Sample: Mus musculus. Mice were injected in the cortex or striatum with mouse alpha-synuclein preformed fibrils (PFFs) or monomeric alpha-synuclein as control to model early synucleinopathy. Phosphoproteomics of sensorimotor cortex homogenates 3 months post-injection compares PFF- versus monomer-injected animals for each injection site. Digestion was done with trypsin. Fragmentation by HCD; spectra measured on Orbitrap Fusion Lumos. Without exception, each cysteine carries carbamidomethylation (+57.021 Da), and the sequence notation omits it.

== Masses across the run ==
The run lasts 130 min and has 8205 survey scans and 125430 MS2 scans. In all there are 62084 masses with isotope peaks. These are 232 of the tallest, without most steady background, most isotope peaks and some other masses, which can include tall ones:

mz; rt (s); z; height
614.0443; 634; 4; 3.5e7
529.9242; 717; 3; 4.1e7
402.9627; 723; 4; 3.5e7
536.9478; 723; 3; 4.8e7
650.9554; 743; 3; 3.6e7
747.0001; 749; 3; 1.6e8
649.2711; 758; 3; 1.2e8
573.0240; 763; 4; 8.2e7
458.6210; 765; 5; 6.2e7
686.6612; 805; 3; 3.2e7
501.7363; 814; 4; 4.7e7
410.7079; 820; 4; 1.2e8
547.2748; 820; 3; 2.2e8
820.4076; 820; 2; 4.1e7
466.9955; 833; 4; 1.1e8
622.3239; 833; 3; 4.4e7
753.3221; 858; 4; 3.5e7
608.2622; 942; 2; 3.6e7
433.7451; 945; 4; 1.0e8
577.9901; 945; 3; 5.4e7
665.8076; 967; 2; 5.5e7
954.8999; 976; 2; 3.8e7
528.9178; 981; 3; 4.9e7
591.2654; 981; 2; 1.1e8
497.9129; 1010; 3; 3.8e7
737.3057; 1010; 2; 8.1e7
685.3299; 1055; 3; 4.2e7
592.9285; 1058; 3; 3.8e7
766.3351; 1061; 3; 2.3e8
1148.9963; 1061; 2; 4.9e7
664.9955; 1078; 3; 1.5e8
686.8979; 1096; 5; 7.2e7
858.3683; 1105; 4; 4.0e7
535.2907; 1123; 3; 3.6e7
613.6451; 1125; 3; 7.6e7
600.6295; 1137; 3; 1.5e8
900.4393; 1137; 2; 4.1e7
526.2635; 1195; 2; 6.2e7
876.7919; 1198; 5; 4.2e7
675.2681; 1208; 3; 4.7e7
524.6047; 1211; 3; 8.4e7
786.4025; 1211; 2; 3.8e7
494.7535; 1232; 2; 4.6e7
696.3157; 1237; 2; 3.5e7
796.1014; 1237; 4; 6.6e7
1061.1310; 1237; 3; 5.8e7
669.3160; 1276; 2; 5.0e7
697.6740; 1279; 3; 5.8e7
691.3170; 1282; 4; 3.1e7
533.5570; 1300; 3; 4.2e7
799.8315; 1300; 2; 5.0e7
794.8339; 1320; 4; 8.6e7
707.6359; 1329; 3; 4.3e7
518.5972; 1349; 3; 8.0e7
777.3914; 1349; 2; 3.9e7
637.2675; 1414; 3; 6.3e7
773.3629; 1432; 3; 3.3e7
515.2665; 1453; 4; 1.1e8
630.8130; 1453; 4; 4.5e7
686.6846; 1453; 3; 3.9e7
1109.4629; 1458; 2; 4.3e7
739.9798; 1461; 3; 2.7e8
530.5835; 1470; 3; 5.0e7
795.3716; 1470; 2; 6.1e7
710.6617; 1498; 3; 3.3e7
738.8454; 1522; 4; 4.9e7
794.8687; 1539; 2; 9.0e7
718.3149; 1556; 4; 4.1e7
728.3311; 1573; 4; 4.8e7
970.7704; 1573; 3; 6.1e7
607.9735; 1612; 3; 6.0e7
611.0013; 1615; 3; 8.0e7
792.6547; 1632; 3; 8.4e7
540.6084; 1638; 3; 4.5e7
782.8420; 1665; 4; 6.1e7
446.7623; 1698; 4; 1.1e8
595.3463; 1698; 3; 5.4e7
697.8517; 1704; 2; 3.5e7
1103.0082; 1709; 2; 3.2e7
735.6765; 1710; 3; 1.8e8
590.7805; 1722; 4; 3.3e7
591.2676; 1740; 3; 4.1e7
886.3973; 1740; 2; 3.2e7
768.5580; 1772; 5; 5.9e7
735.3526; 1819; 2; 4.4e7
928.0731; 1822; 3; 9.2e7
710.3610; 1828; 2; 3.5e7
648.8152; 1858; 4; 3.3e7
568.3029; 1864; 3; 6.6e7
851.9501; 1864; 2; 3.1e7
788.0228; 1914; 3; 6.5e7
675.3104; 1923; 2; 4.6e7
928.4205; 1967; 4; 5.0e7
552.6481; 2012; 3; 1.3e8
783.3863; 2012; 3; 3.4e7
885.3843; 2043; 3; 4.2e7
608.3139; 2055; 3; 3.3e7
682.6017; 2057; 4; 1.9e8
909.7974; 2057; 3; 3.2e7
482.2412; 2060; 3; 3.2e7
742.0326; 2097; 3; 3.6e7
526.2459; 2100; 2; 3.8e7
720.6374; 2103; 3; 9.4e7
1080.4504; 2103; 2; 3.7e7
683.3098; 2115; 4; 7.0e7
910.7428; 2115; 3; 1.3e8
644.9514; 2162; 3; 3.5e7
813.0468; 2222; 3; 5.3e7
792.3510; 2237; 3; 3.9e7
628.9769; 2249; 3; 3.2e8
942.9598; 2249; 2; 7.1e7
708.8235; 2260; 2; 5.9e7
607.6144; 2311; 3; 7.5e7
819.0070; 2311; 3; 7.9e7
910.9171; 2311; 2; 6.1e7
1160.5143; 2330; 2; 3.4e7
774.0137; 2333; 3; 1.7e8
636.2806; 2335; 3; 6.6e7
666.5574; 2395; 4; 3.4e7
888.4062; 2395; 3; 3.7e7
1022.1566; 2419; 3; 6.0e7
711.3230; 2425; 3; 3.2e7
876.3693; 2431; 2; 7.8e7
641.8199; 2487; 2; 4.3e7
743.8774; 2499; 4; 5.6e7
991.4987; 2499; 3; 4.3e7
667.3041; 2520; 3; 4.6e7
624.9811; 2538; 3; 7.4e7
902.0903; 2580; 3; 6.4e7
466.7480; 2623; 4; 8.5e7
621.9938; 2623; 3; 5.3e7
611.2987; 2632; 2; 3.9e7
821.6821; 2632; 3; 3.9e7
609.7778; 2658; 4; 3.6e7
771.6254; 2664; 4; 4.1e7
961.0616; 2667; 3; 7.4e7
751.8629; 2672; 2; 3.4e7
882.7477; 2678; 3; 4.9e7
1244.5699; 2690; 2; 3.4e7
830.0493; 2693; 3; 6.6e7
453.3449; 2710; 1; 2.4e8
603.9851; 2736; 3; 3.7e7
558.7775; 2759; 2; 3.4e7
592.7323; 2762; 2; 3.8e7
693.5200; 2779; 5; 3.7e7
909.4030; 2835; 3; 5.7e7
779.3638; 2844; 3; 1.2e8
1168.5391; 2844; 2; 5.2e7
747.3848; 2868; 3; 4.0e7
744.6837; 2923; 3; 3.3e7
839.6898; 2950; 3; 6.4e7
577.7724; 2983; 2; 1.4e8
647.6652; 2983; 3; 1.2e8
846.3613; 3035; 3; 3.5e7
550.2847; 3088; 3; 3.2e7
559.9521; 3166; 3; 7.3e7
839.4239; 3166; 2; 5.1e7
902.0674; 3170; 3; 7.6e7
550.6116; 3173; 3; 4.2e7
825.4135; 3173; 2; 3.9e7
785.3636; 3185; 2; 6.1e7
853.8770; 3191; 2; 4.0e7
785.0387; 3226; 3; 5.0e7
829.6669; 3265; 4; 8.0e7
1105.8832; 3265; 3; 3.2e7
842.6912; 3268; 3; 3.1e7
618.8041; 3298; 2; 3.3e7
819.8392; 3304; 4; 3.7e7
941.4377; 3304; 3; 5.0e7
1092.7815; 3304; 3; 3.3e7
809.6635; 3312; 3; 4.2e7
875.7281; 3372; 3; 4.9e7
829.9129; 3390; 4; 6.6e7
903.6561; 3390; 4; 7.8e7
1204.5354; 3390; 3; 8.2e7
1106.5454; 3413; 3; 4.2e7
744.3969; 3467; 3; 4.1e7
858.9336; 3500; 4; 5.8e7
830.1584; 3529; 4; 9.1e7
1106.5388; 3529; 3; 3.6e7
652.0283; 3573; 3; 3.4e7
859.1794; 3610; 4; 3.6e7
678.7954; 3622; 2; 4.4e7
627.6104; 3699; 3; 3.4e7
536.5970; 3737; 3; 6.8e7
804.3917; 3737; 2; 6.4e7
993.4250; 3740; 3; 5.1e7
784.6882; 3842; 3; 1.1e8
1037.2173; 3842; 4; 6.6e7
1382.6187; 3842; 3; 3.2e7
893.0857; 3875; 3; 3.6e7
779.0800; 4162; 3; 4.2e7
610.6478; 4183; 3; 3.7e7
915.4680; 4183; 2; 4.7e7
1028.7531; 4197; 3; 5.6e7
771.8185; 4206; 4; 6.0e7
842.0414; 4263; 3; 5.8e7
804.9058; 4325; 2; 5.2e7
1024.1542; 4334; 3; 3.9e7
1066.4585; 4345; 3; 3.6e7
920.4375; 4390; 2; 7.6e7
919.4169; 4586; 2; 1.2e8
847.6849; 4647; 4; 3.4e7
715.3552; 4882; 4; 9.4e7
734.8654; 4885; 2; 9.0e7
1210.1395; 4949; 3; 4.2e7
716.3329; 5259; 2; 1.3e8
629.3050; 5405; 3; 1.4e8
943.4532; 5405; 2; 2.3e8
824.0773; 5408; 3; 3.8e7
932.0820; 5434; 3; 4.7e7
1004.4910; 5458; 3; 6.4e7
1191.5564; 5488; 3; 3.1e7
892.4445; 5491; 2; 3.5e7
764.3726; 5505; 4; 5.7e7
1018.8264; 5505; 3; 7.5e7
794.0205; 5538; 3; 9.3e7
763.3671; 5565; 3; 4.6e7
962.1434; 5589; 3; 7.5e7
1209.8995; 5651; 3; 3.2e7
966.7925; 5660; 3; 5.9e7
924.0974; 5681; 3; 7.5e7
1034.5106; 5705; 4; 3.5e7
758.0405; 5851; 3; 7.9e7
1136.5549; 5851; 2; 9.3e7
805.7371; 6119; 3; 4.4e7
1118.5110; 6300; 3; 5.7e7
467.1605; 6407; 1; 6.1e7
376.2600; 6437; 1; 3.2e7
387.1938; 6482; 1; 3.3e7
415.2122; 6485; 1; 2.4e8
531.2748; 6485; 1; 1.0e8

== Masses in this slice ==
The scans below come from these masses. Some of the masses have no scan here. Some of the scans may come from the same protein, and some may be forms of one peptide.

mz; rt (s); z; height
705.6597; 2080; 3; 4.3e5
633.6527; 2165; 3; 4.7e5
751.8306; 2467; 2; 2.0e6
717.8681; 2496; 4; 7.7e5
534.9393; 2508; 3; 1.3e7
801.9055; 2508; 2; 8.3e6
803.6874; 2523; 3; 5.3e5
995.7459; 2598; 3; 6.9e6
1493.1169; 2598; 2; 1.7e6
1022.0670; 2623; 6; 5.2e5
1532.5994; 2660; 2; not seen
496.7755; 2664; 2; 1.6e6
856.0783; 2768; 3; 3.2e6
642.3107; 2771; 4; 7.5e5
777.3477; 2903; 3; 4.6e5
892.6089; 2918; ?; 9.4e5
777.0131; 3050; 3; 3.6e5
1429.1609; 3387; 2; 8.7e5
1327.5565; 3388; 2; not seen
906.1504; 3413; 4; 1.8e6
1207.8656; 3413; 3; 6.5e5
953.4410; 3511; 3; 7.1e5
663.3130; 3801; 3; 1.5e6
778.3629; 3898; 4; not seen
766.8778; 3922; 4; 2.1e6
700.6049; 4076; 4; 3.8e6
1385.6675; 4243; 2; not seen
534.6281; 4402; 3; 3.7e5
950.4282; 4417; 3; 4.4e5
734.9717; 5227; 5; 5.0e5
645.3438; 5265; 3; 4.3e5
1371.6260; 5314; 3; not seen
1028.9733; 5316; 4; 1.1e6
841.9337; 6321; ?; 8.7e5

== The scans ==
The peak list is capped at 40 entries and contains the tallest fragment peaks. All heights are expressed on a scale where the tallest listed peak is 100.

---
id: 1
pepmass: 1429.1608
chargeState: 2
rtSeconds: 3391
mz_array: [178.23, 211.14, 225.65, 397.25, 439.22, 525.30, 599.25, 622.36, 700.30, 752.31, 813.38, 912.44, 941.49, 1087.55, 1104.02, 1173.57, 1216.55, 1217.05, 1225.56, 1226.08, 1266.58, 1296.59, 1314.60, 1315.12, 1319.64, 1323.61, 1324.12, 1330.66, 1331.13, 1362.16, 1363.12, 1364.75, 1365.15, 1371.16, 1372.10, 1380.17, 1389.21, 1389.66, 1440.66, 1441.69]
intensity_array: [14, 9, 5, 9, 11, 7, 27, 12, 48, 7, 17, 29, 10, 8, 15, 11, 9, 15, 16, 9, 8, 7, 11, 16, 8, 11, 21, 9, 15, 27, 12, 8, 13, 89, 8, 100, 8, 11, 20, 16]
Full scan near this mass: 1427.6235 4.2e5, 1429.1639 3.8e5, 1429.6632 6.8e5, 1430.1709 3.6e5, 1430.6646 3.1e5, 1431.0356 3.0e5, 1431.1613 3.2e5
Top candidate: LPVSSS[Phospho]TSNLHVDREQDVITCYEK
How sure: 60%
Lower-ranked matches: LPVSS[Phospho]STSNLHVDREQDVITCYEK (confidence 25%); LPVS[Phospho]SSTSNLHVDREQDVITCYEK (confidence 10%)
From: Tetratricopeptide repeat protein 7B (Ttc7b, E9Q6P5)
Labelled peaks under the best match: 439.22 is y3, 599.25 is y4, 700.30 is y5, 813.38 is y6, 912.44 is y7, 1440.66 is y11, 1104.02 is y18(2+), 211.14 is b2, 397.25 is b4, 752.31 is b7, 1266.58 is y10-H2O, 1225.56 is y21-H3PO4(2+), 1323.61 is y23-H3PO4(2+), 1319.64 is b13-H3PO4, 1380.17 is p-H3PO4(2+), 1324.12 is y23-H3PO4(2+) iso1

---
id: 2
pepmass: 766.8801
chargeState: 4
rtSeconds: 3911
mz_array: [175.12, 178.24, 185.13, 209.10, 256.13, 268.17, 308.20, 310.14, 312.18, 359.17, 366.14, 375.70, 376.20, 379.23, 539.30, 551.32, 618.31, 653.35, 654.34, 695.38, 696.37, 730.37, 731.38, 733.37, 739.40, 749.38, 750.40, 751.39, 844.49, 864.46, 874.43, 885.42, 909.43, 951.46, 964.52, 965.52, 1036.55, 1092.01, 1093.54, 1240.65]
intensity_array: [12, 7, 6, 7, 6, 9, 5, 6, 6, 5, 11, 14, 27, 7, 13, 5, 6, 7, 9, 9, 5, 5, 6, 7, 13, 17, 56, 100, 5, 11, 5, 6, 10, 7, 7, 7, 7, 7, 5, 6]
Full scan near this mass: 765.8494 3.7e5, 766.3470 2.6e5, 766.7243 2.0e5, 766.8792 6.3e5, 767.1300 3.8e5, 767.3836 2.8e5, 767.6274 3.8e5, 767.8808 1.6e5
Top candidate: unknown

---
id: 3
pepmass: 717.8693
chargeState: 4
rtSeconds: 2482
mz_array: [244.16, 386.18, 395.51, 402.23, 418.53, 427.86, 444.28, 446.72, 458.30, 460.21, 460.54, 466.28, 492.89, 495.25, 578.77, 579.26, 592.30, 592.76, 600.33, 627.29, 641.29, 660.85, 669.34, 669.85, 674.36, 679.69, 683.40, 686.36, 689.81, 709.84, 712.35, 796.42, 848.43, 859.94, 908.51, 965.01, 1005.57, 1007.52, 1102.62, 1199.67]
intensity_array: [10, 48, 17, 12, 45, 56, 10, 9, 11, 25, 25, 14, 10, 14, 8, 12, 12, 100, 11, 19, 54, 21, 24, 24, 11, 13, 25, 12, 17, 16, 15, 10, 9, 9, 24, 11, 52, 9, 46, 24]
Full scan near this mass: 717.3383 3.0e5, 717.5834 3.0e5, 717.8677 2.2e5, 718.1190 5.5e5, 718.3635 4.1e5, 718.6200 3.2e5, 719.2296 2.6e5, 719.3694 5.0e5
Top candidate: VISHDRDS[Phospho]PPPPPPPPPPPQPQPTLK
How sure: 75%
Lower-ranked matches: VIS[Phospho]HDRDSPPPPPPPPPPPQPQPTLK (confidence 15%)
From: Protein virilizer homolog (Virma, A2AIV2)
Labelled peaks under the best match: 458.30 is y4, 683.40 is y6, 908.51 is y8, 1005.57 is y9, 1102.62 is y10, 1199.67 is y11, 600.33 is y11(2+), 592.76 is b10(2+), 395.51 is b10(3+), 641.29 is b11(2+), 427.86 is b11(3+), 689.81 is b12(2+), 460.21 is b12(3+), 446.72 is b8-H3PO4(2+), 495.25 is b9-H3PO4(2+), 592.30 is b11-H3PO4(2+), 460.54 is b12(3+) iso1

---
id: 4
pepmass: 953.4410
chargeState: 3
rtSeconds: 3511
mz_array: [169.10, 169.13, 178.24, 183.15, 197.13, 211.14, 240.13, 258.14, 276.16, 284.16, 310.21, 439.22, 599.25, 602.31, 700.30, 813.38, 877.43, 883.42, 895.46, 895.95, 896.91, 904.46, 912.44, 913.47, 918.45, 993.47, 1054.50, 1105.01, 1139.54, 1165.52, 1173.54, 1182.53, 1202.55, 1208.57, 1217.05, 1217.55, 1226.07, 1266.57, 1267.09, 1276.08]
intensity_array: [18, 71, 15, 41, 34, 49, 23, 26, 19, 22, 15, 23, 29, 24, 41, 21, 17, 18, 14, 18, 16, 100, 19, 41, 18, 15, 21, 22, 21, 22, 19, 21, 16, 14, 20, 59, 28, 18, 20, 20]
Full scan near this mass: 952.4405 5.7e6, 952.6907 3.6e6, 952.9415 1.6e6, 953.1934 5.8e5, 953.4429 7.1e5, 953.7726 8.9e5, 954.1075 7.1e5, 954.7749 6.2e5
Top candidate: LPVS[Phospho]SSTSNLHVDREQ[Deamidated]DVITCYEK
How sure: 35%
Lower-ranked matches: LPVSSS[Phospho]TSNLHVDREQDVITCYEK selected as M+1 (confidence 10%); LPVSS[Phospho]STSNLHVDREQDVITCYEK selected as M+1 (confidence 10%); LPVSSSTS[Phospho]NLHVDREQDVITCYEK selected as M+1 (confidence 10%); other (confidence 35%)
From: Tetratricopeptide repeat protein 7B (Ttc7b, E9Q6P5), if the peptide is right
Labelled peaks under the best match: 276.16 is y2, 439.22 is y3, 599.25 is y4, 700.30 is y5, 813.38 is y6, 912.44 is y7, 896.91 is y14(2+), 211.14 is b2, 310.21 is b3, 258.14 is y2-H2O, 1182.53 is y20-H2O(2+), 1226.07 is y21-H3PO4(2+), 183.15 is a2

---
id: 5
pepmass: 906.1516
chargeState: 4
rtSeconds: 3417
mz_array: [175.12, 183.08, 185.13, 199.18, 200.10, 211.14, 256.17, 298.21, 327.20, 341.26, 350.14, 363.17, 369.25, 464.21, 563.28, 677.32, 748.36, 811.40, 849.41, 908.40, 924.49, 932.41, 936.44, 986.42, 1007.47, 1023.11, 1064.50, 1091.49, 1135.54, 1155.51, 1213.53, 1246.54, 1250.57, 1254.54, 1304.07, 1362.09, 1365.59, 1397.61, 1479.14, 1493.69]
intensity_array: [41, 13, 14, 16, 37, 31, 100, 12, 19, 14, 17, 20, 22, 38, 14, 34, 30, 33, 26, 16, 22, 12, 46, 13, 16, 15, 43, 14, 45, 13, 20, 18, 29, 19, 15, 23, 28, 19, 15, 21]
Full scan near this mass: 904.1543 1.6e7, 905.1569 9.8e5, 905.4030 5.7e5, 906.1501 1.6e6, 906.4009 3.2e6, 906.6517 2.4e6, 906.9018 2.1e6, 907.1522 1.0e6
Top candidate: AALLAQYADVT[Phospho]DEEDEADKKDDAGASTANVSSDR
How sure: 95%
Lower-ranked matches: none
From: Coiled-coil domain-containing protein 43 (Ccdc43, Q9CR29)
Labelled peaks: 175.12 is y1, 464.21 is y4, 563.28 is y5, 677.32 is y6, 748.36 is y7, 849.41 is y8, 936.44 is y9, 1007.47 is y10, 1064.50 is y11, 1135.54 is y12, 1250.57 is y13, 1365.59 is y14, 1493.69 is y15, 811.40 is y16(2+), 1155.51 is y22(2+), 256.17 is b3, 369.25 is b4, 1254.54 is y24-H3PO4(2+), 1304.07 is y25-H3PO4(2+), 341.26 is a4, 185.13 is int. AL, 200.10 is int. AQ, 298.21 is int. ALL, 350.14 is int. YAD, 363.17 is int. AQY

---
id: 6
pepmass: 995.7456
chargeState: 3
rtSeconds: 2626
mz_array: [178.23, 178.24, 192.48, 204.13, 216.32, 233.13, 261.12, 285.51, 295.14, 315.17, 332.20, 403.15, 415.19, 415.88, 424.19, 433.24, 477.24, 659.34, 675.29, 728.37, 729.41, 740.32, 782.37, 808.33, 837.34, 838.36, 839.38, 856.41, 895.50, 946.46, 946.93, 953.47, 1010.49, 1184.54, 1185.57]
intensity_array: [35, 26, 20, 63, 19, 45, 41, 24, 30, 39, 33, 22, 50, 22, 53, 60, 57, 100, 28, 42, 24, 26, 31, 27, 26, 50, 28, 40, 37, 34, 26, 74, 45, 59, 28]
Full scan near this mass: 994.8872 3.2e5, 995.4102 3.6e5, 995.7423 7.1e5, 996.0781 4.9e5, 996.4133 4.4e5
Top candidate: LGEDPYYTENGGGQGYSSGPGAS[Phospho]PETQGK selected as M+2
How sure: 90%
Lower-ranked matches: none
From: Hematopoietic progenitor cell antigen CD34 (Cd34, Q64314)
Labelled peaks: 204.13 is y2, 332.20 is y3, 433.24 is y4, 659.34 is y6, 415.19 is b4, 675.29 is b6, 838.36 is b7, 315.17 is y3-NH3, 728.37 is y7-H3PO4, 808.33 is y7-H2O, 856.41 is y9-H3PO4, 953.47 is y10-H3PO4, 477.24 is y10-H3PO4(2+), 1010.49 is y11-H3PO4, 1184.54 is y13-H3PO4, 233.13 is int. PY-CO, 261.12 is int. PY, 424.19 is int. PYY

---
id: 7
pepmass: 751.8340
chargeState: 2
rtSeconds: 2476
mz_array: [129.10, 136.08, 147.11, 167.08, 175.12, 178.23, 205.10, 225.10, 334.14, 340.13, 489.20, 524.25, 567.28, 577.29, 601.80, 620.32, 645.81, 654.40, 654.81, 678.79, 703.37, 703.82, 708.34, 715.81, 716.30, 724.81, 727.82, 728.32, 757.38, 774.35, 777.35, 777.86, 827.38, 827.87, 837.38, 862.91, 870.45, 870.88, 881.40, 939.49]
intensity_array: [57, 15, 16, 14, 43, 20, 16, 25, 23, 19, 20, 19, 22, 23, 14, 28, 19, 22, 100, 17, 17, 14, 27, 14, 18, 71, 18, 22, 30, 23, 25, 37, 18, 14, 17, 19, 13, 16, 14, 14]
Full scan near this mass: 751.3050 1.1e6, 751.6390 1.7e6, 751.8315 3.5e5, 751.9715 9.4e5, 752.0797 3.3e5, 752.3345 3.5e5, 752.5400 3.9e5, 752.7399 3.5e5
Top candidate: unknown

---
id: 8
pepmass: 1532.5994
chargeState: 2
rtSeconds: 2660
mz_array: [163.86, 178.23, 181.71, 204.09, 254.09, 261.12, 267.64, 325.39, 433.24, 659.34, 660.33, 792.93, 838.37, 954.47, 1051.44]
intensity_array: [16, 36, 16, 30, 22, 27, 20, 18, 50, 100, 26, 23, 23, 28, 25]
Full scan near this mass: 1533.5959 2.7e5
Top candidate: LGEDPYYT[Phospho]EN[Deamidated]GGGQGYSSGPGAS[Phospho]PETQGK
How sure: 15%
Lower-ranked matches: LGEDPYYTENGGGQGYS[Phospho]SGPGAS[Phospho]PETQGK selected as M+1 (confidence 10%); LGEDPYYTENGGGQGYSS[Phospho]GPGAS[Phospho]PETQGK selected as M+1 (confidence 5%); LGEDPYYTENGGGQGY[Phospho]SSGPGAS[Phospho]PETQGK selected as M+1 (confidence 5%); other (confidence 65%)
From: Hematopoietic progenitor cell antigen CD34 (Cd34, Q64314), if the peptide is right
Labelled peaks under the best match: 433.24 is y4, 659.34 is y6, 1051.44 is y10, 838.37 is b7, 261.12 is int. PY

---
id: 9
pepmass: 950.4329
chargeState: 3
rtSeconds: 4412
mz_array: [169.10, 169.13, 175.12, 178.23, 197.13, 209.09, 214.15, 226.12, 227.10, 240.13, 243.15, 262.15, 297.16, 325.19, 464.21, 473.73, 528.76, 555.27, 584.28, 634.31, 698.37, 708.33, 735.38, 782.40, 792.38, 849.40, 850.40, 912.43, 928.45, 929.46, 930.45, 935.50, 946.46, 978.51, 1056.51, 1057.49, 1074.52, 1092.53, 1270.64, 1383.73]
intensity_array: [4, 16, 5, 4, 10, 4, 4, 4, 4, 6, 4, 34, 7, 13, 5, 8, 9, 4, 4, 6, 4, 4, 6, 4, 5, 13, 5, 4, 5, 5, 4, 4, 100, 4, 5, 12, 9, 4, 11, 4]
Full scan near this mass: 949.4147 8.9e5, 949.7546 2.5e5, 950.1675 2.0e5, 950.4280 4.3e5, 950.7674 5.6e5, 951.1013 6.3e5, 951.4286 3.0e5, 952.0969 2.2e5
Top candidate: AS[Phospho]SLNFLNKS[Phospho]VEEPVQPGGTGLSDSR
How sure: 35%
Lower-ranked matches: ASS[Phospho]LNFLNKS[Phospho]VEEPVQPGGTGLSDSR (confidence 35%); AS[Phospho]S[Phospho]LNFLNKSVEEPVQPGGTGLSDSR (confidence 20%)
From: Kinesin light chain (Klc2, Q91YS4)
Labelled peaks under the best match: 175.12 is y1, 262.15 is y2, 464.21 is y4, 634.31 is y6, 792.38 is y8, 849.40 is y9, 946.46 is y10, 473.73 is y10(2+), 1074.52 is y11, 1270.64 is y13, 928.45 is y10-H2O, 1056.51 is y11-H2O, 1057.49 is y11-NH3, 528.76 is y11-H2O(2+), 169.13 is int. PV-CO, 197.13 is int. PV, 209.09 is int. EP-H2O, 226.12 is int. QP, 227.10 is int. EP, 243.15 is int. NK, 325.19 is int. PVQ

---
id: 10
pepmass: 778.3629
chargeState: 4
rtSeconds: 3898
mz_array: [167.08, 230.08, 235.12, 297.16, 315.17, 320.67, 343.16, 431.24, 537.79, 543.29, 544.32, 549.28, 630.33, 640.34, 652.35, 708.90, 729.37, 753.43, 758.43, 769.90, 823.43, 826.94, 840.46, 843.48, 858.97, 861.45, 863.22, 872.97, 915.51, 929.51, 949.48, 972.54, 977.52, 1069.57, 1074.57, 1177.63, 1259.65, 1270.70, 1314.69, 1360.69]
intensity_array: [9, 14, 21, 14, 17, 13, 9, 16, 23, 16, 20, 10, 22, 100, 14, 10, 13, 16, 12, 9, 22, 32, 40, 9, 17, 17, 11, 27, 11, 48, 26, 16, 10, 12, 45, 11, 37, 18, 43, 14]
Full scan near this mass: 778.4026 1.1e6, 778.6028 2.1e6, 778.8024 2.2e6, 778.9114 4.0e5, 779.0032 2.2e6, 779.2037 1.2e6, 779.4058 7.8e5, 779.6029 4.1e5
Top candidate: not identified

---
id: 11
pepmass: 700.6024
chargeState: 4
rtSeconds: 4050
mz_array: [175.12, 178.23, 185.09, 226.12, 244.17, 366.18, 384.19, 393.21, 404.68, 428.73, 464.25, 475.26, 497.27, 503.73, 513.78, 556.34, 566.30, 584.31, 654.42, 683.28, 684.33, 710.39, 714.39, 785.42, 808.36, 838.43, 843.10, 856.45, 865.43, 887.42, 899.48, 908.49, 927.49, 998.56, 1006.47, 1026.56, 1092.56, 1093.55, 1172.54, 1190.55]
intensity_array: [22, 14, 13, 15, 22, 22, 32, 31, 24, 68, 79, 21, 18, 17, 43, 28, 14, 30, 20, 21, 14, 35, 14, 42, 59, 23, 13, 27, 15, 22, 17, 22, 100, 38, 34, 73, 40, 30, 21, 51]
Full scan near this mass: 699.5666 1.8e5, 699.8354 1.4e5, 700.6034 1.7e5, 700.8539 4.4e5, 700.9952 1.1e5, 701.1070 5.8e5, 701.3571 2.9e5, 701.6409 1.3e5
Top candidate: not identified

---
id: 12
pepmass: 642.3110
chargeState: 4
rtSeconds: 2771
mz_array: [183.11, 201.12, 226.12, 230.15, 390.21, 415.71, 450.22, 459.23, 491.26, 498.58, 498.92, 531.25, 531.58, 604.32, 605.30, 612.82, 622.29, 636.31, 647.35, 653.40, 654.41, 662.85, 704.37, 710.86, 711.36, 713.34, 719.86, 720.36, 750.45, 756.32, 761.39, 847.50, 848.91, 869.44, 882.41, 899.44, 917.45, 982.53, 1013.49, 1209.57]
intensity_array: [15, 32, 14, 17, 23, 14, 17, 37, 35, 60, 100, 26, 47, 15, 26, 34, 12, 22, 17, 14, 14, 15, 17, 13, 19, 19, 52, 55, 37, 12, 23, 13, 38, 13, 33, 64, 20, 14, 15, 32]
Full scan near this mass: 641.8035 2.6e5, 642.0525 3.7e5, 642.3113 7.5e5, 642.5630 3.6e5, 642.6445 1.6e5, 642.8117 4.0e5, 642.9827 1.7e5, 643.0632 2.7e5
Top candidate: KTPVKEPNSENVDISS[Phospho]GGGVTGWK
How sure: 85%
Lower-ranked matches: other (confidence 15%)
From: Ras-related protein Rab-10 (Rab10, P61027)
Labelled peaks: 390.21 is y3, 491.26 is y4, 647.35 is y6, 704.37 is y7, 761.39 is y8, 230.15 is b2, 612.82 is b11(2+), 719.86 is b13(2+), 415.71 is y9-H3PO4(2+), 917.45 is y10-H3PO4, 459.23 is y10-H3PO4(2+), 710.86 is b13-H2O(2+), 711.36 is b13-NH3(2+), 720.36 is b13(2+) iso1

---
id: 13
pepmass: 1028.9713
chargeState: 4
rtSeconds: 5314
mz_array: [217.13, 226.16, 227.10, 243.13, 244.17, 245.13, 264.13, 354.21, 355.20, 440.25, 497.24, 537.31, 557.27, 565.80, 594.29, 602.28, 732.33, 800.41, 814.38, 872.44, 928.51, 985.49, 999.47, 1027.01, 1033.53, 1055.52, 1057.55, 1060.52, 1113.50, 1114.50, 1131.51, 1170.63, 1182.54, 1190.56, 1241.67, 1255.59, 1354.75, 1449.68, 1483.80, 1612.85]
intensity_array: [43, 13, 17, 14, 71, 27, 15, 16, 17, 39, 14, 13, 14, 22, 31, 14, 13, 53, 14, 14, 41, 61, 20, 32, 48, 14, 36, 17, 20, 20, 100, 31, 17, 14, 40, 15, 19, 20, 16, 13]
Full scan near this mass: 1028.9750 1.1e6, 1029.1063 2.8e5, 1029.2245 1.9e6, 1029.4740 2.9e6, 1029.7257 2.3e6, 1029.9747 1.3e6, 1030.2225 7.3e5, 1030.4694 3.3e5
Top candidate: KLES[Phospho]PPPSTNPFLEDETT[Phospho]PEMEELALEKGELEQPK
How sure: 95%
Lower-ranked matches: none
From: Vacuolar protein sorting-associated protein 53 homolog (Vps53, Q8CCB4)
Labelled peaks: 244.17 is y2, 800.41 is y7, 928.51 is y8, 1057.55 is y9, 1170.63 is y10, 1241.67 is y11, 1354.75 is y12, 1483.80 is y13, 1612.85 is y14, 872.44 is y15(2+), 985.49 is y17(2+), 732.33 is b6, 1131.51 is b10, 226.16 is y2-H2O, 354.21 is y3-H2O, 355.20 is y3-NH3, 1027.01 is y18-H3PO4(2+), 1182.54 is y20-NH3(2+), 440.25 is b4-H3PO4, 537.31 is b5-H3PO4, 1033.53 is b10-H3PO4, 1113.50 is b10-H2O, 565.80 is b11-H3PO4(2+), 217.13 is int. PF-CO, 227.10 is int. PE, 243.13 is int. LE, 245.13 is int. PF, 497.24 is int. PPSTN, 594.29 is int. PPPSTN, 602.28 is int. PFLED, 1114.50 is b10-H2O iso1

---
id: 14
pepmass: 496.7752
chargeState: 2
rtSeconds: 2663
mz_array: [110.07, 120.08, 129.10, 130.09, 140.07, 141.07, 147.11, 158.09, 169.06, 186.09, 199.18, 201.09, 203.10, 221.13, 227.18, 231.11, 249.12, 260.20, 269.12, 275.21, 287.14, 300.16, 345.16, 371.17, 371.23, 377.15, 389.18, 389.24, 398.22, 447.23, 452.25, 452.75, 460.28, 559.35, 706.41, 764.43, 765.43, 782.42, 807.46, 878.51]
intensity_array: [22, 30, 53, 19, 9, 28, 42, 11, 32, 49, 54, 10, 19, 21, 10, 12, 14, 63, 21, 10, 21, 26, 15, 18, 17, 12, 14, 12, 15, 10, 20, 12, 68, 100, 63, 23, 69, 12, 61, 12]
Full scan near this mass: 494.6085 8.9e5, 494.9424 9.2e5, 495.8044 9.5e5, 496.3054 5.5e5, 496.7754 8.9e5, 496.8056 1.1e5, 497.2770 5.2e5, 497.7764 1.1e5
Top candidate: ANTFVAELK
How sure: 99%
Lower-ranked matches: none
From: Malate dehydrogenase, mitochondrial (Mdh2, P08249)
Labelled peaks: 147.11 is y1, 260.20 is y2, 389.24 is y3, 460.28 is y4, 559.35 is y5, 706.41 is y6, 807.46 is y7, 186.09 is b2, 287.14 is b3, 129.10 is y1-H2O, 130.09 is y1-NH3, 371.23 is y3-H2O, 452.25 is y8-H2O(2+), 452.75 is y8-NH3(2+), 169.06 is b2-NH3, 269.12 is b3-H2O, 158.09 is a2, 201.09 is int. AE, 221.13 is int. TF-CO, 231.11 is int. TF-H2O, 249.12 is int. TF, 300.16 is int. VAE, 447.23 is int. FVAE, 120.08 is immonium F

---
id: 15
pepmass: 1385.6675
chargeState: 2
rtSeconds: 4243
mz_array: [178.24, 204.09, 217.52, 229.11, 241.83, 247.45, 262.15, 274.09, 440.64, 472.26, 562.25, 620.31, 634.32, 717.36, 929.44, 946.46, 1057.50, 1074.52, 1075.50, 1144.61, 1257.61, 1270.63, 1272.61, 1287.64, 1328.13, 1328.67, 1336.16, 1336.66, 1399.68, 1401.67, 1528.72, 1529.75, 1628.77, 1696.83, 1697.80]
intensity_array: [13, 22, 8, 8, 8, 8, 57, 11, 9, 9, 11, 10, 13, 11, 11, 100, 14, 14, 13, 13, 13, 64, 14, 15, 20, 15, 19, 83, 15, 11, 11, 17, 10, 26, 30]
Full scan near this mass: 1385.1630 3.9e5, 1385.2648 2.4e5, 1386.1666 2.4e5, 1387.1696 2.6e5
Top candidate: ASSLNFLNKS[Phospho]VEEPVQPGGTGLSDSR selected as M+1
How sure: 80%
Lower-ranked matches: other (confidence 20%)
From: Kinesin light chain (Klc2, Q91YS4), if the peptide is right
Labelled peaks: 262.15 is y2, 634.32 is y6, 946.46 is y10, 1074.52 is y11, 1270.63 is y13, 1399.68 is y14, 1528.72 is y15, 1075.50 is y20(2+), 717.36 is y7-H2O, 929.44 is y10-NH3, 1057.50 is y11-NH3, 1696.83 is y17-H3PO4, 1336.16 is p-H3PO4(2+), 1336.66 is p-H3PO4(2+) iso1

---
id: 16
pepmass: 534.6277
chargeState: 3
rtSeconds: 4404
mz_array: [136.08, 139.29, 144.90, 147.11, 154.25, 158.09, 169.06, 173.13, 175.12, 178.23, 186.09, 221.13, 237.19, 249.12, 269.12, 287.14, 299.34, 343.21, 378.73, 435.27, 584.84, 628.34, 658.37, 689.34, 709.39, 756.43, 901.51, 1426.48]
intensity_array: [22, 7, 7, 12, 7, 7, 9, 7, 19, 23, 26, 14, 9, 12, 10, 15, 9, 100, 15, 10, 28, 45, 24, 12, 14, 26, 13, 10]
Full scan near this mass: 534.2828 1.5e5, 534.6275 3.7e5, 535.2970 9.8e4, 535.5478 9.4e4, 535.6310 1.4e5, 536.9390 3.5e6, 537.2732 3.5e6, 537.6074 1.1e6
Compared with scan 14, this peptide measures about 609.33 Da heavier. Shared peaks include that scan's b2 and b3. Shifted by that mass: scan 14's y1 to 756.43 (y7 here).
Top candidate: ANTFVAELKGLDPAR
How sure: 99%
Lower-ranked matches: none
From: Malate dehydrogenase, mitochondrial (Mdh2, P08249)
Labelled peaks: 175.12 is y1, 343.21 is y3, 628.34 is y6, 756.43 is y7, 378.73 is y7(2+), 435.27 is y8(2+), 584.84 is y11(2+), 658.37 is y12(2+), 186.09 is b2, 287.14 is b3, 169.06 is b2-NH3, 269.12 is b3-H2O, 158.09 is a2, 221.13 is int. TF-CO, 249.12 is int. TF

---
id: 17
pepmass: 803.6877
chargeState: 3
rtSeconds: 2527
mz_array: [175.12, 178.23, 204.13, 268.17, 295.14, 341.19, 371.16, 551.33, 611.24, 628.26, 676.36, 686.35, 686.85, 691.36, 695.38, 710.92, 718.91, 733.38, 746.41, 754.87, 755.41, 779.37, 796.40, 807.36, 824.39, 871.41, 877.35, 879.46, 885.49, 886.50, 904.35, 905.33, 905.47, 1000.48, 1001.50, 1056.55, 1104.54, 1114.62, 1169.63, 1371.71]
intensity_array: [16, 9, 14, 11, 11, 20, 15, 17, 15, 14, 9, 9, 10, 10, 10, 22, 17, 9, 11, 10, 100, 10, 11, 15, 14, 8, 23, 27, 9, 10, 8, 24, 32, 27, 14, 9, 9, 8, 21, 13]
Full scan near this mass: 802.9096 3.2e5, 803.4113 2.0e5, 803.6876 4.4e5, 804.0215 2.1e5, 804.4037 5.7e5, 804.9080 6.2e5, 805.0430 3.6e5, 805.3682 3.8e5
Top candidate: QGGRCS[Phospho]PVPGLSSS[Phospho]PSGSPLHGK
How sure: 65%
Lower-ranked matches: QGGRCS[Phospho]PVPGLS[Phospho]SSPSGSPLHGK (confidence 15%); QGGRCS[Phospho]PVPGLSS[Phospho]SPSGSPLHGK (confidence 10%)
From: BCAS3 microtubule associated cell migration factor (Bcas3, Q8CCN5)
Labelled peaks under the best match: 204.13 is y2, 341.19 is y3, 551.33 is y5, 695.38 is y7, 879.46 is y9, 628.26 is b6-H3PO4, 824.39 is b8-H3PO4, 904.35 is b8-H2O, 905.33 is b8-NH3, 877.35 is b17-H2O(2+), 268.17 is int. PGL

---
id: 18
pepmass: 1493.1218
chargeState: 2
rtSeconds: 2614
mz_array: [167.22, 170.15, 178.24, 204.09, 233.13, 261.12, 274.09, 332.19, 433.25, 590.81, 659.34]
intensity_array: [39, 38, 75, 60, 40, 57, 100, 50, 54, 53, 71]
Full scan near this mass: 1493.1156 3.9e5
Top candidate: LGEDPYYTENGGGQGYSSGPGAS[Phospho]PETQGK selected as M+2
How sure: 50%
Lower-ranked matches: other (confidence 50%)
From: Hematopoietic progenitor cell antigen CD34 (Cd34, Q64314), if the peptide is right
Labelled peaks: 332.19 is y3, 433.25 is y4, 659.34 is y6

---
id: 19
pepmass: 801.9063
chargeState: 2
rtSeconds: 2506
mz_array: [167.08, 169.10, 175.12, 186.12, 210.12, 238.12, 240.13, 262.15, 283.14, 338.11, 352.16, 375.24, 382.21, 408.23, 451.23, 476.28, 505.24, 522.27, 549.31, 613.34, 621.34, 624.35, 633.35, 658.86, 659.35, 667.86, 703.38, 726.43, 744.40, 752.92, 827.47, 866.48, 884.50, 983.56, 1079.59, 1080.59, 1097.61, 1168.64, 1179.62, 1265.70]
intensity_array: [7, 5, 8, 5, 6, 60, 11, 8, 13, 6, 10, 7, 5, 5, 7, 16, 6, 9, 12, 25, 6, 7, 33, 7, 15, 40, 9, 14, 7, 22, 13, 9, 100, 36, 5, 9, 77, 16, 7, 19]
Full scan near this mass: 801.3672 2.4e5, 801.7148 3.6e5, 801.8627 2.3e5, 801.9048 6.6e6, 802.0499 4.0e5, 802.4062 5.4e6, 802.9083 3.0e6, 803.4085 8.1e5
Top candidate: VAS[Phospho]PANVGTLHTLSR
How sure: 99%
Lower-ranked matches: none
From: Guanine nucleotide exchange protein SMCR8 (Smcr8, Q3UMB5)
Labelled peaks: 175.12 is y1, 262.15 is y2, 375.24 is y3, 476.28 is y4, 613.34 is y5, 726.43 is y6, 827.47 is y7, 884.50 is y8, 983.56 is y9, 1097.61 is y10, 549.31 is y10(2+), 1168.64 is y11, 1265.70 is y12, 633.35 is y12(2+), 338.11 is b3, 866.48 is y8-H2O, 1079.59 is y10-H2O, 1080.59 is y10-NH3, 624.35 is y12-H2O(2+), 667.86 is y13-H3PO4(2+), 703.38 is y14-H3PO4(2+), 240.13 is b3-H3PO4, 408.23 is b5-H3PO4, 522.27 is b6-H3PO4, 621.34 is b7-H3PO4, 752.92 is p-H3PO4(2+), 169.10 is int. PA, 283.14 is int. PAN, 382.21 is int. PANV

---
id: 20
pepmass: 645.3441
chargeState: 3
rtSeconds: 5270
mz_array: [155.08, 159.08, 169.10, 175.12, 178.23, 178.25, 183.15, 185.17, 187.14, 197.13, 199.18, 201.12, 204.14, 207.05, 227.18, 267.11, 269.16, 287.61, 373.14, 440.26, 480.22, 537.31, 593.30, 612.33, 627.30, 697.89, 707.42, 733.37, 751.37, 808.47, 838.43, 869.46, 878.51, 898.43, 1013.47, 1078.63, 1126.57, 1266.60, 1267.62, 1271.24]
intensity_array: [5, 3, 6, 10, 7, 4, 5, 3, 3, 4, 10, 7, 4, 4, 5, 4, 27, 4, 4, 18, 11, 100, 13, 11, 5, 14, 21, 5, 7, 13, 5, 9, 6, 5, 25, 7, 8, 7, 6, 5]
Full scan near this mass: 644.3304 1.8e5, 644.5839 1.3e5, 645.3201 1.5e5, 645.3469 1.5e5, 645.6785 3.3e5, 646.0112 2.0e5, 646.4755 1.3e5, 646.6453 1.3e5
Top candidate: DNHLLGTFDLTGIPPAPR
How sure: 99%
Lower-ranked matches: none
From: Endoplasmic reticulum chaperone BiP (Hspa5, P20029)
Labelled peaks: 175.12 is y1, 440.26 is y4, 537.31 is y5, 269.16 is y5(2+), 707.42 is y7, 808.47 is y8, 480.22 is b4, 593.30 is b5, 751.37 is b7, 1013.47 is b9, 733.37 is b7-H2O, 1266.60 is b12-H2O, 159.08 is int. GT, 169.10 is int. PA, 199.18 is int. LL-CO, 227.18 is int. LL

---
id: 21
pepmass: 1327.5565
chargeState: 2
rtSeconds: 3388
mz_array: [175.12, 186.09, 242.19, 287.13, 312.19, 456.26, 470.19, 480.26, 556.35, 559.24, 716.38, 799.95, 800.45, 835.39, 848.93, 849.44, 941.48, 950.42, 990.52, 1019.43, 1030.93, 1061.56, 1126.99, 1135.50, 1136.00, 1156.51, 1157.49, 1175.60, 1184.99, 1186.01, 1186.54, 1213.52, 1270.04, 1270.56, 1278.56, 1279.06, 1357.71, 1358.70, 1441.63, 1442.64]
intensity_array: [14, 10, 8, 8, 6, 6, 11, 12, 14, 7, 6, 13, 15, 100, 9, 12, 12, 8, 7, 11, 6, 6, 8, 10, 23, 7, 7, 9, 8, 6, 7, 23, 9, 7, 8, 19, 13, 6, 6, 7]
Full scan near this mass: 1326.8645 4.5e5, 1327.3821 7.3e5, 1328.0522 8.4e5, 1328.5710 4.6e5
Top candidate: GQTPLTEGSEDLDGHS[Phospho]DPEESFAR
How sure: 90%
Lower-ranked matches: none
From: Reticulophagy regulator 3 (Retreg3, Q9CQV4)
Labelled peaks: 175.12 is y1, 480.26 is y4, 835.39 is y7, 950.42 is y8, 186.09 is b2, 287.13 is b3, 1156.51 is y10-H3PO4, 1213.52 is y11-H3PO4, 1441.63 is y13-H3PO4, 1135.50 is y21-H3PO4(2+), 1186.01 is y22-H3PO4(2+), 1278.56 is p-H3PO4(2+), 312.19 is int. TPL, 1136.00 is y21-H3PO4(2+) iso1, 1279.06 is p-H3PO4(2+) iso1

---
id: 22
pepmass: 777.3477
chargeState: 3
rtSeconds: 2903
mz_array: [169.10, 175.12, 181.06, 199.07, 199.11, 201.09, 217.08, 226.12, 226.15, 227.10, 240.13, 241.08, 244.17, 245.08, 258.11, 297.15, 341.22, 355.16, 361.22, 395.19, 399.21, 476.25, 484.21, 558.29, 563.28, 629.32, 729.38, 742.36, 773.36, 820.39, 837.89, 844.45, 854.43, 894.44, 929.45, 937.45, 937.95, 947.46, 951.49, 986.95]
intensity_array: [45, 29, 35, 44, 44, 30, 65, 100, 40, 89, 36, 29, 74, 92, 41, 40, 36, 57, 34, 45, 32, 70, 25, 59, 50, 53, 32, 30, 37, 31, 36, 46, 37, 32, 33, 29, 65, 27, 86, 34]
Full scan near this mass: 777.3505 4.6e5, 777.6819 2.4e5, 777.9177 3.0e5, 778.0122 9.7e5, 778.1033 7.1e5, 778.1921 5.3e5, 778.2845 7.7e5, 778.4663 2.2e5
Top candidate: DELSLEDSSRGES[Phospho]PVTADVSR selected as M+1
How sure: 45%
Lower-ranked matches: DELS[Phospho]LEDSSRGESPVTADVSR selected as M+1 (confidence 20%); DELSLEDS[Phospho]SRGESPVTADVSR selected as M+1 (confidence 5%); DELSLEDSS[Phospho]RGESPVTADVSR selected as M+1 (confidence 5%); other (confidence 25%)
From: Stromal interaction molecule 2 (Stim2, P83093), if the peptide is right
Labelled peaks under the best match: 175.12 is y1, 361.22 is y3, 476.25 is y4, 844.45 is y8, 245.08 is b2, 729.38 is y7-H2O, 937.45 is y18-H3PO4(2+), 217.08 is a2, 937.95 is y18-H3PO4(2+) iso1

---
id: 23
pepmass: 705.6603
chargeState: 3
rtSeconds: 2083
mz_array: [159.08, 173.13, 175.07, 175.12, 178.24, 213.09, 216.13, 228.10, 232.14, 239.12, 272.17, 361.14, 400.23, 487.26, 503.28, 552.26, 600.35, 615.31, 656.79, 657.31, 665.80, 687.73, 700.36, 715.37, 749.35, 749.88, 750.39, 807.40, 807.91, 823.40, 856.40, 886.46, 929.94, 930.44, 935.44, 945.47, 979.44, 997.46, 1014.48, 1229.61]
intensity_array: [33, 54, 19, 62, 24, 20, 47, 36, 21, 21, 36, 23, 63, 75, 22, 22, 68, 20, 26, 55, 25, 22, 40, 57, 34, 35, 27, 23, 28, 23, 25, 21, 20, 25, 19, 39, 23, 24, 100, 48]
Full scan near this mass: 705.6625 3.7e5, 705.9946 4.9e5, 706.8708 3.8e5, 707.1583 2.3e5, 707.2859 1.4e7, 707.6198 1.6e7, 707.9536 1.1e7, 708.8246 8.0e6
Top candidate: ASSSADVGISKS[Phospho]TEDLSPQR
How sure: 85%
Lower-ranked matches: ASSSADVGISKST[Phospho]EDLSPQR (confidence 10%)
From: Erbin (Erbin, Q80TH2)
Labelled peaks under the best match: 175.12 is y1, 400.23 is y3, 487.26 is y4, 600.35 is y5, 715.37 is y6, 945.47 is y8, 749.35 is y13(2+), 856.40 is y15(2+), 935.44 is y17(2+), 159.08 is b2, 1014.48 is y9-H3PO4, 1229.61 is y11-H3PO4, 615.31 is y11-H3PO4(2+), 700.36 is y13-H3PO4(2+), 807.40 is y15-H3PO4(2+), 886.46 is y17-H3PO4(2+), 929.94 is y18-H3PO4(2+), 228.10 is b3-H2O, 175.07 is int. SS, 216.13 is int. SK, 361.14 is int. SSAD

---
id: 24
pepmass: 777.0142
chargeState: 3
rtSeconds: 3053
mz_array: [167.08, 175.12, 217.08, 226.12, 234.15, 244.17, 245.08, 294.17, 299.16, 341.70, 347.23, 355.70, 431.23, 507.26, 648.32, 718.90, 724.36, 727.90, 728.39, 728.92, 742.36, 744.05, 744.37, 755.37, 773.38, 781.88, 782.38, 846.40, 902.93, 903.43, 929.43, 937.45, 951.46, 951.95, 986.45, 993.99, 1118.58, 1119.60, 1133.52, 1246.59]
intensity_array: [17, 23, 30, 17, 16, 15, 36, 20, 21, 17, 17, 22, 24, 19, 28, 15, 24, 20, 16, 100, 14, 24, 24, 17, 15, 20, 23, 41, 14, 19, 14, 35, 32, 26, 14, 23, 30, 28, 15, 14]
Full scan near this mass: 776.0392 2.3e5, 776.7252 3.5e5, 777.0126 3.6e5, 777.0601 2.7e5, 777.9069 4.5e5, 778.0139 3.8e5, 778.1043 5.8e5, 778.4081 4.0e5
Top candidate: DELS[Phospho]LEDSSRGESPVTADVSR
How sure: 90%
Lower-ranked matches: none
From: Stromal interaction molecule 2 (Stim2, P83093)
Labelled peaks: 175.12 is y1, 648.32 is y6, 724.36 is y14(2+), 781.88 is y15(2+), 846.40 is y16(2+), 902.93 is y17(2+), 986.45 is y18(2+), 245.08 is b2, 937.45 is y18-H3PO4(2+), 993.99 is y19-H3PO4(2+), 217.08 is a2, 782.38 is y15(2+) iso1, 903.43 is y17(2+) iso1

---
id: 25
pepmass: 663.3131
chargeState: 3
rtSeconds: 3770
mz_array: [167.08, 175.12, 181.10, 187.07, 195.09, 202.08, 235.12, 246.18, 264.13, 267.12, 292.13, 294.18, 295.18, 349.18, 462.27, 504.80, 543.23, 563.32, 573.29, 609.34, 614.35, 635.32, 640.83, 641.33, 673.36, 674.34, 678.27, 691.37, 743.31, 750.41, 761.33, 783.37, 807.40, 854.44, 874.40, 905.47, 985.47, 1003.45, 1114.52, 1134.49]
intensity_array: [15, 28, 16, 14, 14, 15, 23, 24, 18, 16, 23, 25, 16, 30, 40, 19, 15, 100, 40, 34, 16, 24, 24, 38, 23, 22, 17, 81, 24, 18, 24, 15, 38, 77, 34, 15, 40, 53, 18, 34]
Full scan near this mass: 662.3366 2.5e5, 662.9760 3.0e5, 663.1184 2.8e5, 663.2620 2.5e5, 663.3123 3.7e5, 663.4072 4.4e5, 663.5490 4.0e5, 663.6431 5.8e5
Top candidate: KPS[Phospho]PPSSLEMYQTLSSR
How sure: 95%
Lower-ranked matches: none
From: Stromal interaction molecule 2 (Stim2, P83093)
Labelled peaks: 175.12 is y1, 349.18 is y3, 462.27 is y4, 563.32 is y5, 691.37 is y6, 854.44 is y7, 985.47 is y8, 1114.52 is y9, 761.33 is b7, 874.40 is b8, 1003.45 is b9, 1134.49 is b10, 673.36 is y6-H2O, 674.34 is y6-NH3, 295.18 is b3-H3PO4, 743.31 is b7-H2O, 905.47 is b9-H3PO4, 264.13 is int. YQ-CO, 292.13 is int. YQ

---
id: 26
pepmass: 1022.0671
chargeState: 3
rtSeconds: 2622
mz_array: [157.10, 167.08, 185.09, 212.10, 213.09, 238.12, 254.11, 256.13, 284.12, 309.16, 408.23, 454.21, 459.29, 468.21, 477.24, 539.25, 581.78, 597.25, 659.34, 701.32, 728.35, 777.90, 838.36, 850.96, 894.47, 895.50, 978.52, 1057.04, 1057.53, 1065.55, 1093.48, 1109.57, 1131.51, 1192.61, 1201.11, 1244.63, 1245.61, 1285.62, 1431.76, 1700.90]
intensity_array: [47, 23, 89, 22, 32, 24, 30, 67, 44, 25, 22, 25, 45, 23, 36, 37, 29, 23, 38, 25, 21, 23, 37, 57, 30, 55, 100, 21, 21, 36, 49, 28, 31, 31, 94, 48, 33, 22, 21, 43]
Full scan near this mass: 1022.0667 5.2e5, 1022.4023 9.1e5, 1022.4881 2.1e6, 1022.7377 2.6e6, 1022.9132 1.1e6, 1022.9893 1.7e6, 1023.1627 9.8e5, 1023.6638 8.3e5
Top candidate: LGEDPYYTENGGGQGYS[Phospho]SGPGAS[Phospho]PETQGK selected as M+1
How sure: 25%
Lower-ranked matches: LGEDPYYTENGGGQGYSS[Phospho]GPGAS[Phospho]PETQGK selected as M+1 (confidence 20%); other (confidence 55%)
From: Hematopoietic progenitor cell antigen CD34 (Cd34, Q64314), if the peptide is right
Labelled peaks under the best match: 659.34 is y6, 838.36 is b7, 728.35 is y7-H3PO4, 477.24 is y10-H3PO4(2+)

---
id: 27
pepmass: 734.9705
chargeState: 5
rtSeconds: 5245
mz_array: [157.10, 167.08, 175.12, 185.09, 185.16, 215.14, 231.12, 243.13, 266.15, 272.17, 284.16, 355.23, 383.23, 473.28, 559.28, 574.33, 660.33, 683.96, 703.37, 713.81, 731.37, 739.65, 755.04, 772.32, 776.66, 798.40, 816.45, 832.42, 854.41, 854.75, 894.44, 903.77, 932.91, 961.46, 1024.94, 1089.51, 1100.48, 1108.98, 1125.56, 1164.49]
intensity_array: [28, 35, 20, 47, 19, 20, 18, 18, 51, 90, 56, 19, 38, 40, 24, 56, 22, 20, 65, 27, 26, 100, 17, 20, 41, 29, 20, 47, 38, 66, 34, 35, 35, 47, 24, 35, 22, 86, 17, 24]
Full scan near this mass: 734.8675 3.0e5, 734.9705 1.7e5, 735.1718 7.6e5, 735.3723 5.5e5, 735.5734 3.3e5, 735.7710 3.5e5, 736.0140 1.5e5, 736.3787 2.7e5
Top candidate: VMLTNIQNRS[Phospho]PKPGPAPHDQELGFFLETGLQR
How sure: 85%
Lower-ranked matches: other (confidence 15%)
From: Tetratricopeptide repeat protein 7B (Ttc7b, E9Q6P5)
Labelled peaks: 175.12 is y1, 473.28 is y4, 574.33 is y5, 703.37 is y6, 816.45 is y7, 231.12 is b2, 559.28 is b5, 854.41 is b23(3+), 731.37 is p-H2O(5+), 266.15 is int. PAP, 854.75 is b23(3+) iso1

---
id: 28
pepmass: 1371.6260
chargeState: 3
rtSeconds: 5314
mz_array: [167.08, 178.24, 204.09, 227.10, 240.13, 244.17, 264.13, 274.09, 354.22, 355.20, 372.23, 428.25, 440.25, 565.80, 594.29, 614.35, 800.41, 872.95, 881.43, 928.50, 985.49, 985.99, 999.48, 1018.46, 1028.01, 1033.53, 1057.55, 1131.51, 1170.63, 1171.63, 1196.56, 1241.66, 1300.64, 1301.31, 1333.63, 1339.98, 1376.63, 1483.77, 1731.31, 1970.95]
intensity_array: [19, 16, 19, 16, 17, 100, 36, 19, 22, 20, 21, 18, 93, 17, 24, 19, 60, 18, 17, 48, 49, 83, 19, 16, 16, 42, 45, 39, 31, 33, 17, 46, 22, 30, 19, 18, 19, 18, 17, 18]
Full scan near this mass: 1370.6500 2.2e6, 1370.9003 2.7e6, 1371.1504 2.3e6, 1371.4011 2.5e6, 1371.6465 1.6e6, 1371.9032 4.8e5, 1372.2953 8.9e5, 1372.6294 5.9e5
Same neutral mass as scan 13, in a different charge state and at about the same time. Shared peaks include that scan's b10, y2, y7, y8, y9, y10, y11 and y17(2+).
Top candidate: KLES[Phospho]PPPSTNPFLEDETT[Phospho]PEMEELALEKGELEQPK
How sure: 65%
Lower-ranked matches: KLES[Phospho]PPPSTNPFLEDET[Phospho]TPEMEELALEKGELEQPK (confidence 20%); other (confidence 15%)
From: Vacuolar protein sorting-associated protein 53 homolog (Vps53, Q8CCB4)
Labelled peaks under the best match: 244.17 is y2, 372.23 is y3, 614.35 is y5, 800.41 is y7, 928.50 is y8, 1057.55 is y9, 1170.63 is y10, 1241.66 is y11, 985.49 is y17(2+), 1131.51 is b10, 354.22 is y3-H2O, 355.20 is y3-NH3, 1731.31 is y30-NH3(2+), 440.25 is b4-H3PO4, 1033.53 is b10-H3PO4, 565.80 is b11-H3PO4(2+), 227.10 is int. PE, 594.29 is int. PPPSTN, 985.99 is y17(2+) iso1, 1171.63 is y10 iso1

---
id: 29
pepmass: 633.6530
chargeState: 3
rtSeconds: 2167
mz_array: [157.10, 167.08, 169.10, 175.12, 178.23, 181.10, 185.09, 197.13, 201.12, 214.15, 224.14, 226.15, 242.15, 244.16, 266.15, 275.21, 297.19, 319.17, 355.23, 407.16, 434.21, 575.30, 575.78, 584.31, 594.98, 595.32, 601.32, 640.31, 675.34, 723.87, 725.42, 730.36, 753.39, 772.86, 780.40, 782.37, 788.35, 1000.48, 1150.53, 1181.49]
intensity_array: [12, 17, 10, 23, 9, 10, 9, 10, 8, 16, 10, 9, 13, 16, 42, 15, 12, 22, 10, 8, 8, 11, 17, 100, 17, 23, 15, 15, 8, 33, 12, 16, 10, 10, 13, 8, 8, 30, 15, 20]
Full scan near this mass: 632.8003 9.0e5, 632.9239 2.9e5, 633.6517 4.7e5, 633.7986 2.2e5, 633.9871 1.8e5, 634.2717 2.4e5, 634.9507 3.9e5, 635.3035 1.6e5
Top candidate: QLLPAKS[Phospho]VDHEETPVR
How sure: 99%
Lower-ranked matches: none
From: Discoidin, CUB and LCCL domain-containing protein 2 (Dcbld2, Q91ZV3)
Labelled peaks: 175.12 is y1, 601.32 is y5, 730.36 is y6, 434.21 is y7(2+), 772.86 is y13(2+), 242.15 is b2, 355.23 is b3, 584.31 is y5-NH3, 1150.53 is y10-H3PO4, 575.78 is y10-H3PO4(2+), 675.34 is y12-H3PO4(2+), 723.87 is y13-H3PO4(2+), 780.40 is y14-H3PO4(2+), 224.14 is b2-H2O, 214.15 is a2, 169.10 is int. PA, 197.13 is int. PV, 297.19 is int. PAK

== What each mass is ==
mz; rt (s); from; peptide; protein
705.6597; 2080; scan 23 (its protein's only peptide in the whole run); ASSSADVGISKS[Phospho]TEDLSPQR (site uncertain); Erbin (rests on one peptide)
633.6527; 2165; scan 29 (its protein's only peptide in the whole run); QLLPAKS[Phospho]VDHEETPVR; Dcbld2 (rests on one peptide)
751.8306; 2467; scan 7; unlabelled; -
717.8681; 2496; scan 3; VISHDRDS[Phospho]PPPPPPPPPPPQPQPTLK (site uncertain); Virma
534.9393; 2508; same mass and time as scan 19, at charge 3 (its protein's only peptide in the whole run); VAS[Phospho]PANVGTLHTLSR; Smcr8 (rests on one peptide)
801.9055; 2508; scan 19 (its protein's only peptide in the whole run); VAS[Phospho]PANVGTLHTLSR; Smcr8 (rests on one peptide)
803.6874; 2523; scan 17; QGGRCS[Phospho]PVPGLSSS[Phospho]PSGSPLHGK (site uncertain); Bcas3
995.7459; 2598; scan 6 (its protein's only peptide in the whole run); LGEDPYYTENGGGQGYSSGPGAS[Phospho]PETQGK selected as M+2; Cd34 (rests on one peptide)
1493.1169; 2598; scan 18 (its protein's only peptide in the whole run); LGEDPYYTENGGGQGYSSGPGAS[Phospho]PETQGK selected as M+2 (only a guess); Cd34, if the peptide is right (rests on one peptide)
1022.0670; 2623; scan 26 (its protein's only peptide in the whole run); LGEDPYYTENGGGQGYS[Phospho]SGPGAS[Phospho]PETQGK selected as M+1 (only a guess); Cd34, if the peptide is right (rests on one peptide)
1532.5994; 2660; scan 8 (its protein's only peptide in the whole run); LGEDPYYT[Phospho]EN[Deamidated]GGGQGYSSGPGAS[Phospho]PETQGK (only a guess); Cd34, if the peptide is right (rests on one peptide)
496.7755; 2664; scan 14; ANTFVAELK; Mdh2
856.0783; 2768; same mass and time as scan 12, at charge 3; KTPVKEPNSENVDISS[Phospho]GGGVTGWK; Rab10
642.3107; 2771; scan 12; KTPVKEPNSENVDISS[Phospho]GGGVTGWK; Rab10
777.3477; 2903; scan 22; DELSLEDSSRGES[Phospho]PVTADVSR selected as M+1 (only a guess); Stim2, if the peptide is right
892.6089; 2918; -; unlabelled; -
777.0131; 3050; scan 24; DELS[Phospho]LEDSSRGESPVTADVSR; Stim2
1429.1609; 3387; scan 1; LPVSSS[Phospho]TSNLHVDREQDVITCYEK (site uncertain); Ttc7b
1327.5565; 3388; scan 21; GQTPLTEGSEDLDGHS[Phospho]DPEESFAR; Retreg3
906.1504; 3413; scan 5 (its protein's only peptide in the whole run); AALLAQYADVT[Phospho]DEEDEADKKDDAGASTANVSSDR; Ccdc43 (rests on one peptide)
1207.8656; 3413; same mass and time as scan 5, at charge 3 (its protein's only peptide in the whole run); AALLAQYADVT[Phospho]DEEDEADKKDDAGASTANVSSDR; Ccdc43 (rests on one peptide)
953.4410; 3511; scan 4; LPVS[Phospho]SSTSNLHVDREQ[Deamidated]DVITCYEK (only a guess); Ttc7b, if the peptide is right
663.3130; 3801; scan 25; KPS[Phospho]PPSSLEMYQTLSSR; Stim2
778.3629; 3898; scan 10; unlabelled; -
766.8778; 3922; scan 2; unlabelled; -
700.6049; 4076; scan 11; unlabelled; -
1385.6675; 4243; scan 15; ASSLNFLNKS[Phospho]VEEPVQPGGTGLSDSR selected as M+1 (uncertain); Klc2, if the peptide is right
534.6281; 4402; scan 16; ANTFVAELKGLDPAR; Mdh2
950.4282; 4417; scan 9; AS[Phospho]SLNFLNKS[Phospho]VEEPVQPGGTGLSDSR (site uncertain); Klc2
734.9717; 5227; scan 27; VMLTNIQNRS[Phospho]PKPGPAPHDQELGFFLETGLQR; Ttc7b
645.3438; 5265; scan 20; DNHLLGTFDLTGIPPAPR; Hspa5
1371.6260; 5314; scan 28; KLES[Phospho]PPPSTNPFLEDETT[Phospho]PEMEELALEKGELEQPK (site uncertain); Vps53
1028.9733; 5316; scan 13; KLES[Phospho]PPPSTNPFLEDETT[Phospho]PEMEELALEKGELEQPK; Vps53
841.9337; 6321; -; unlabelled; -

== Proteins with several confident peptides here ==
- Scans 1 and 27: 2 peptides of Tetratricopeptide repeat protein 7B (Ttc7b, E9Q6P5). These scans cover residues 155-178 and 193-224 of its 843 residues. Scan 4 may belong here too.
- Scans 14 and 16: 2 peptides of Malate dehydrogenase, mitochondrial (Mdh2, P08249). These scans cover residues 177-191 of its 338 residues.
- Scans 24 and 25: 2 peptides of Stromal interaction molecule 2 (Stim2, P83093). These scans cover residues 607-623 and 628-648 of its 746 residues. Scan 22 may belong here too.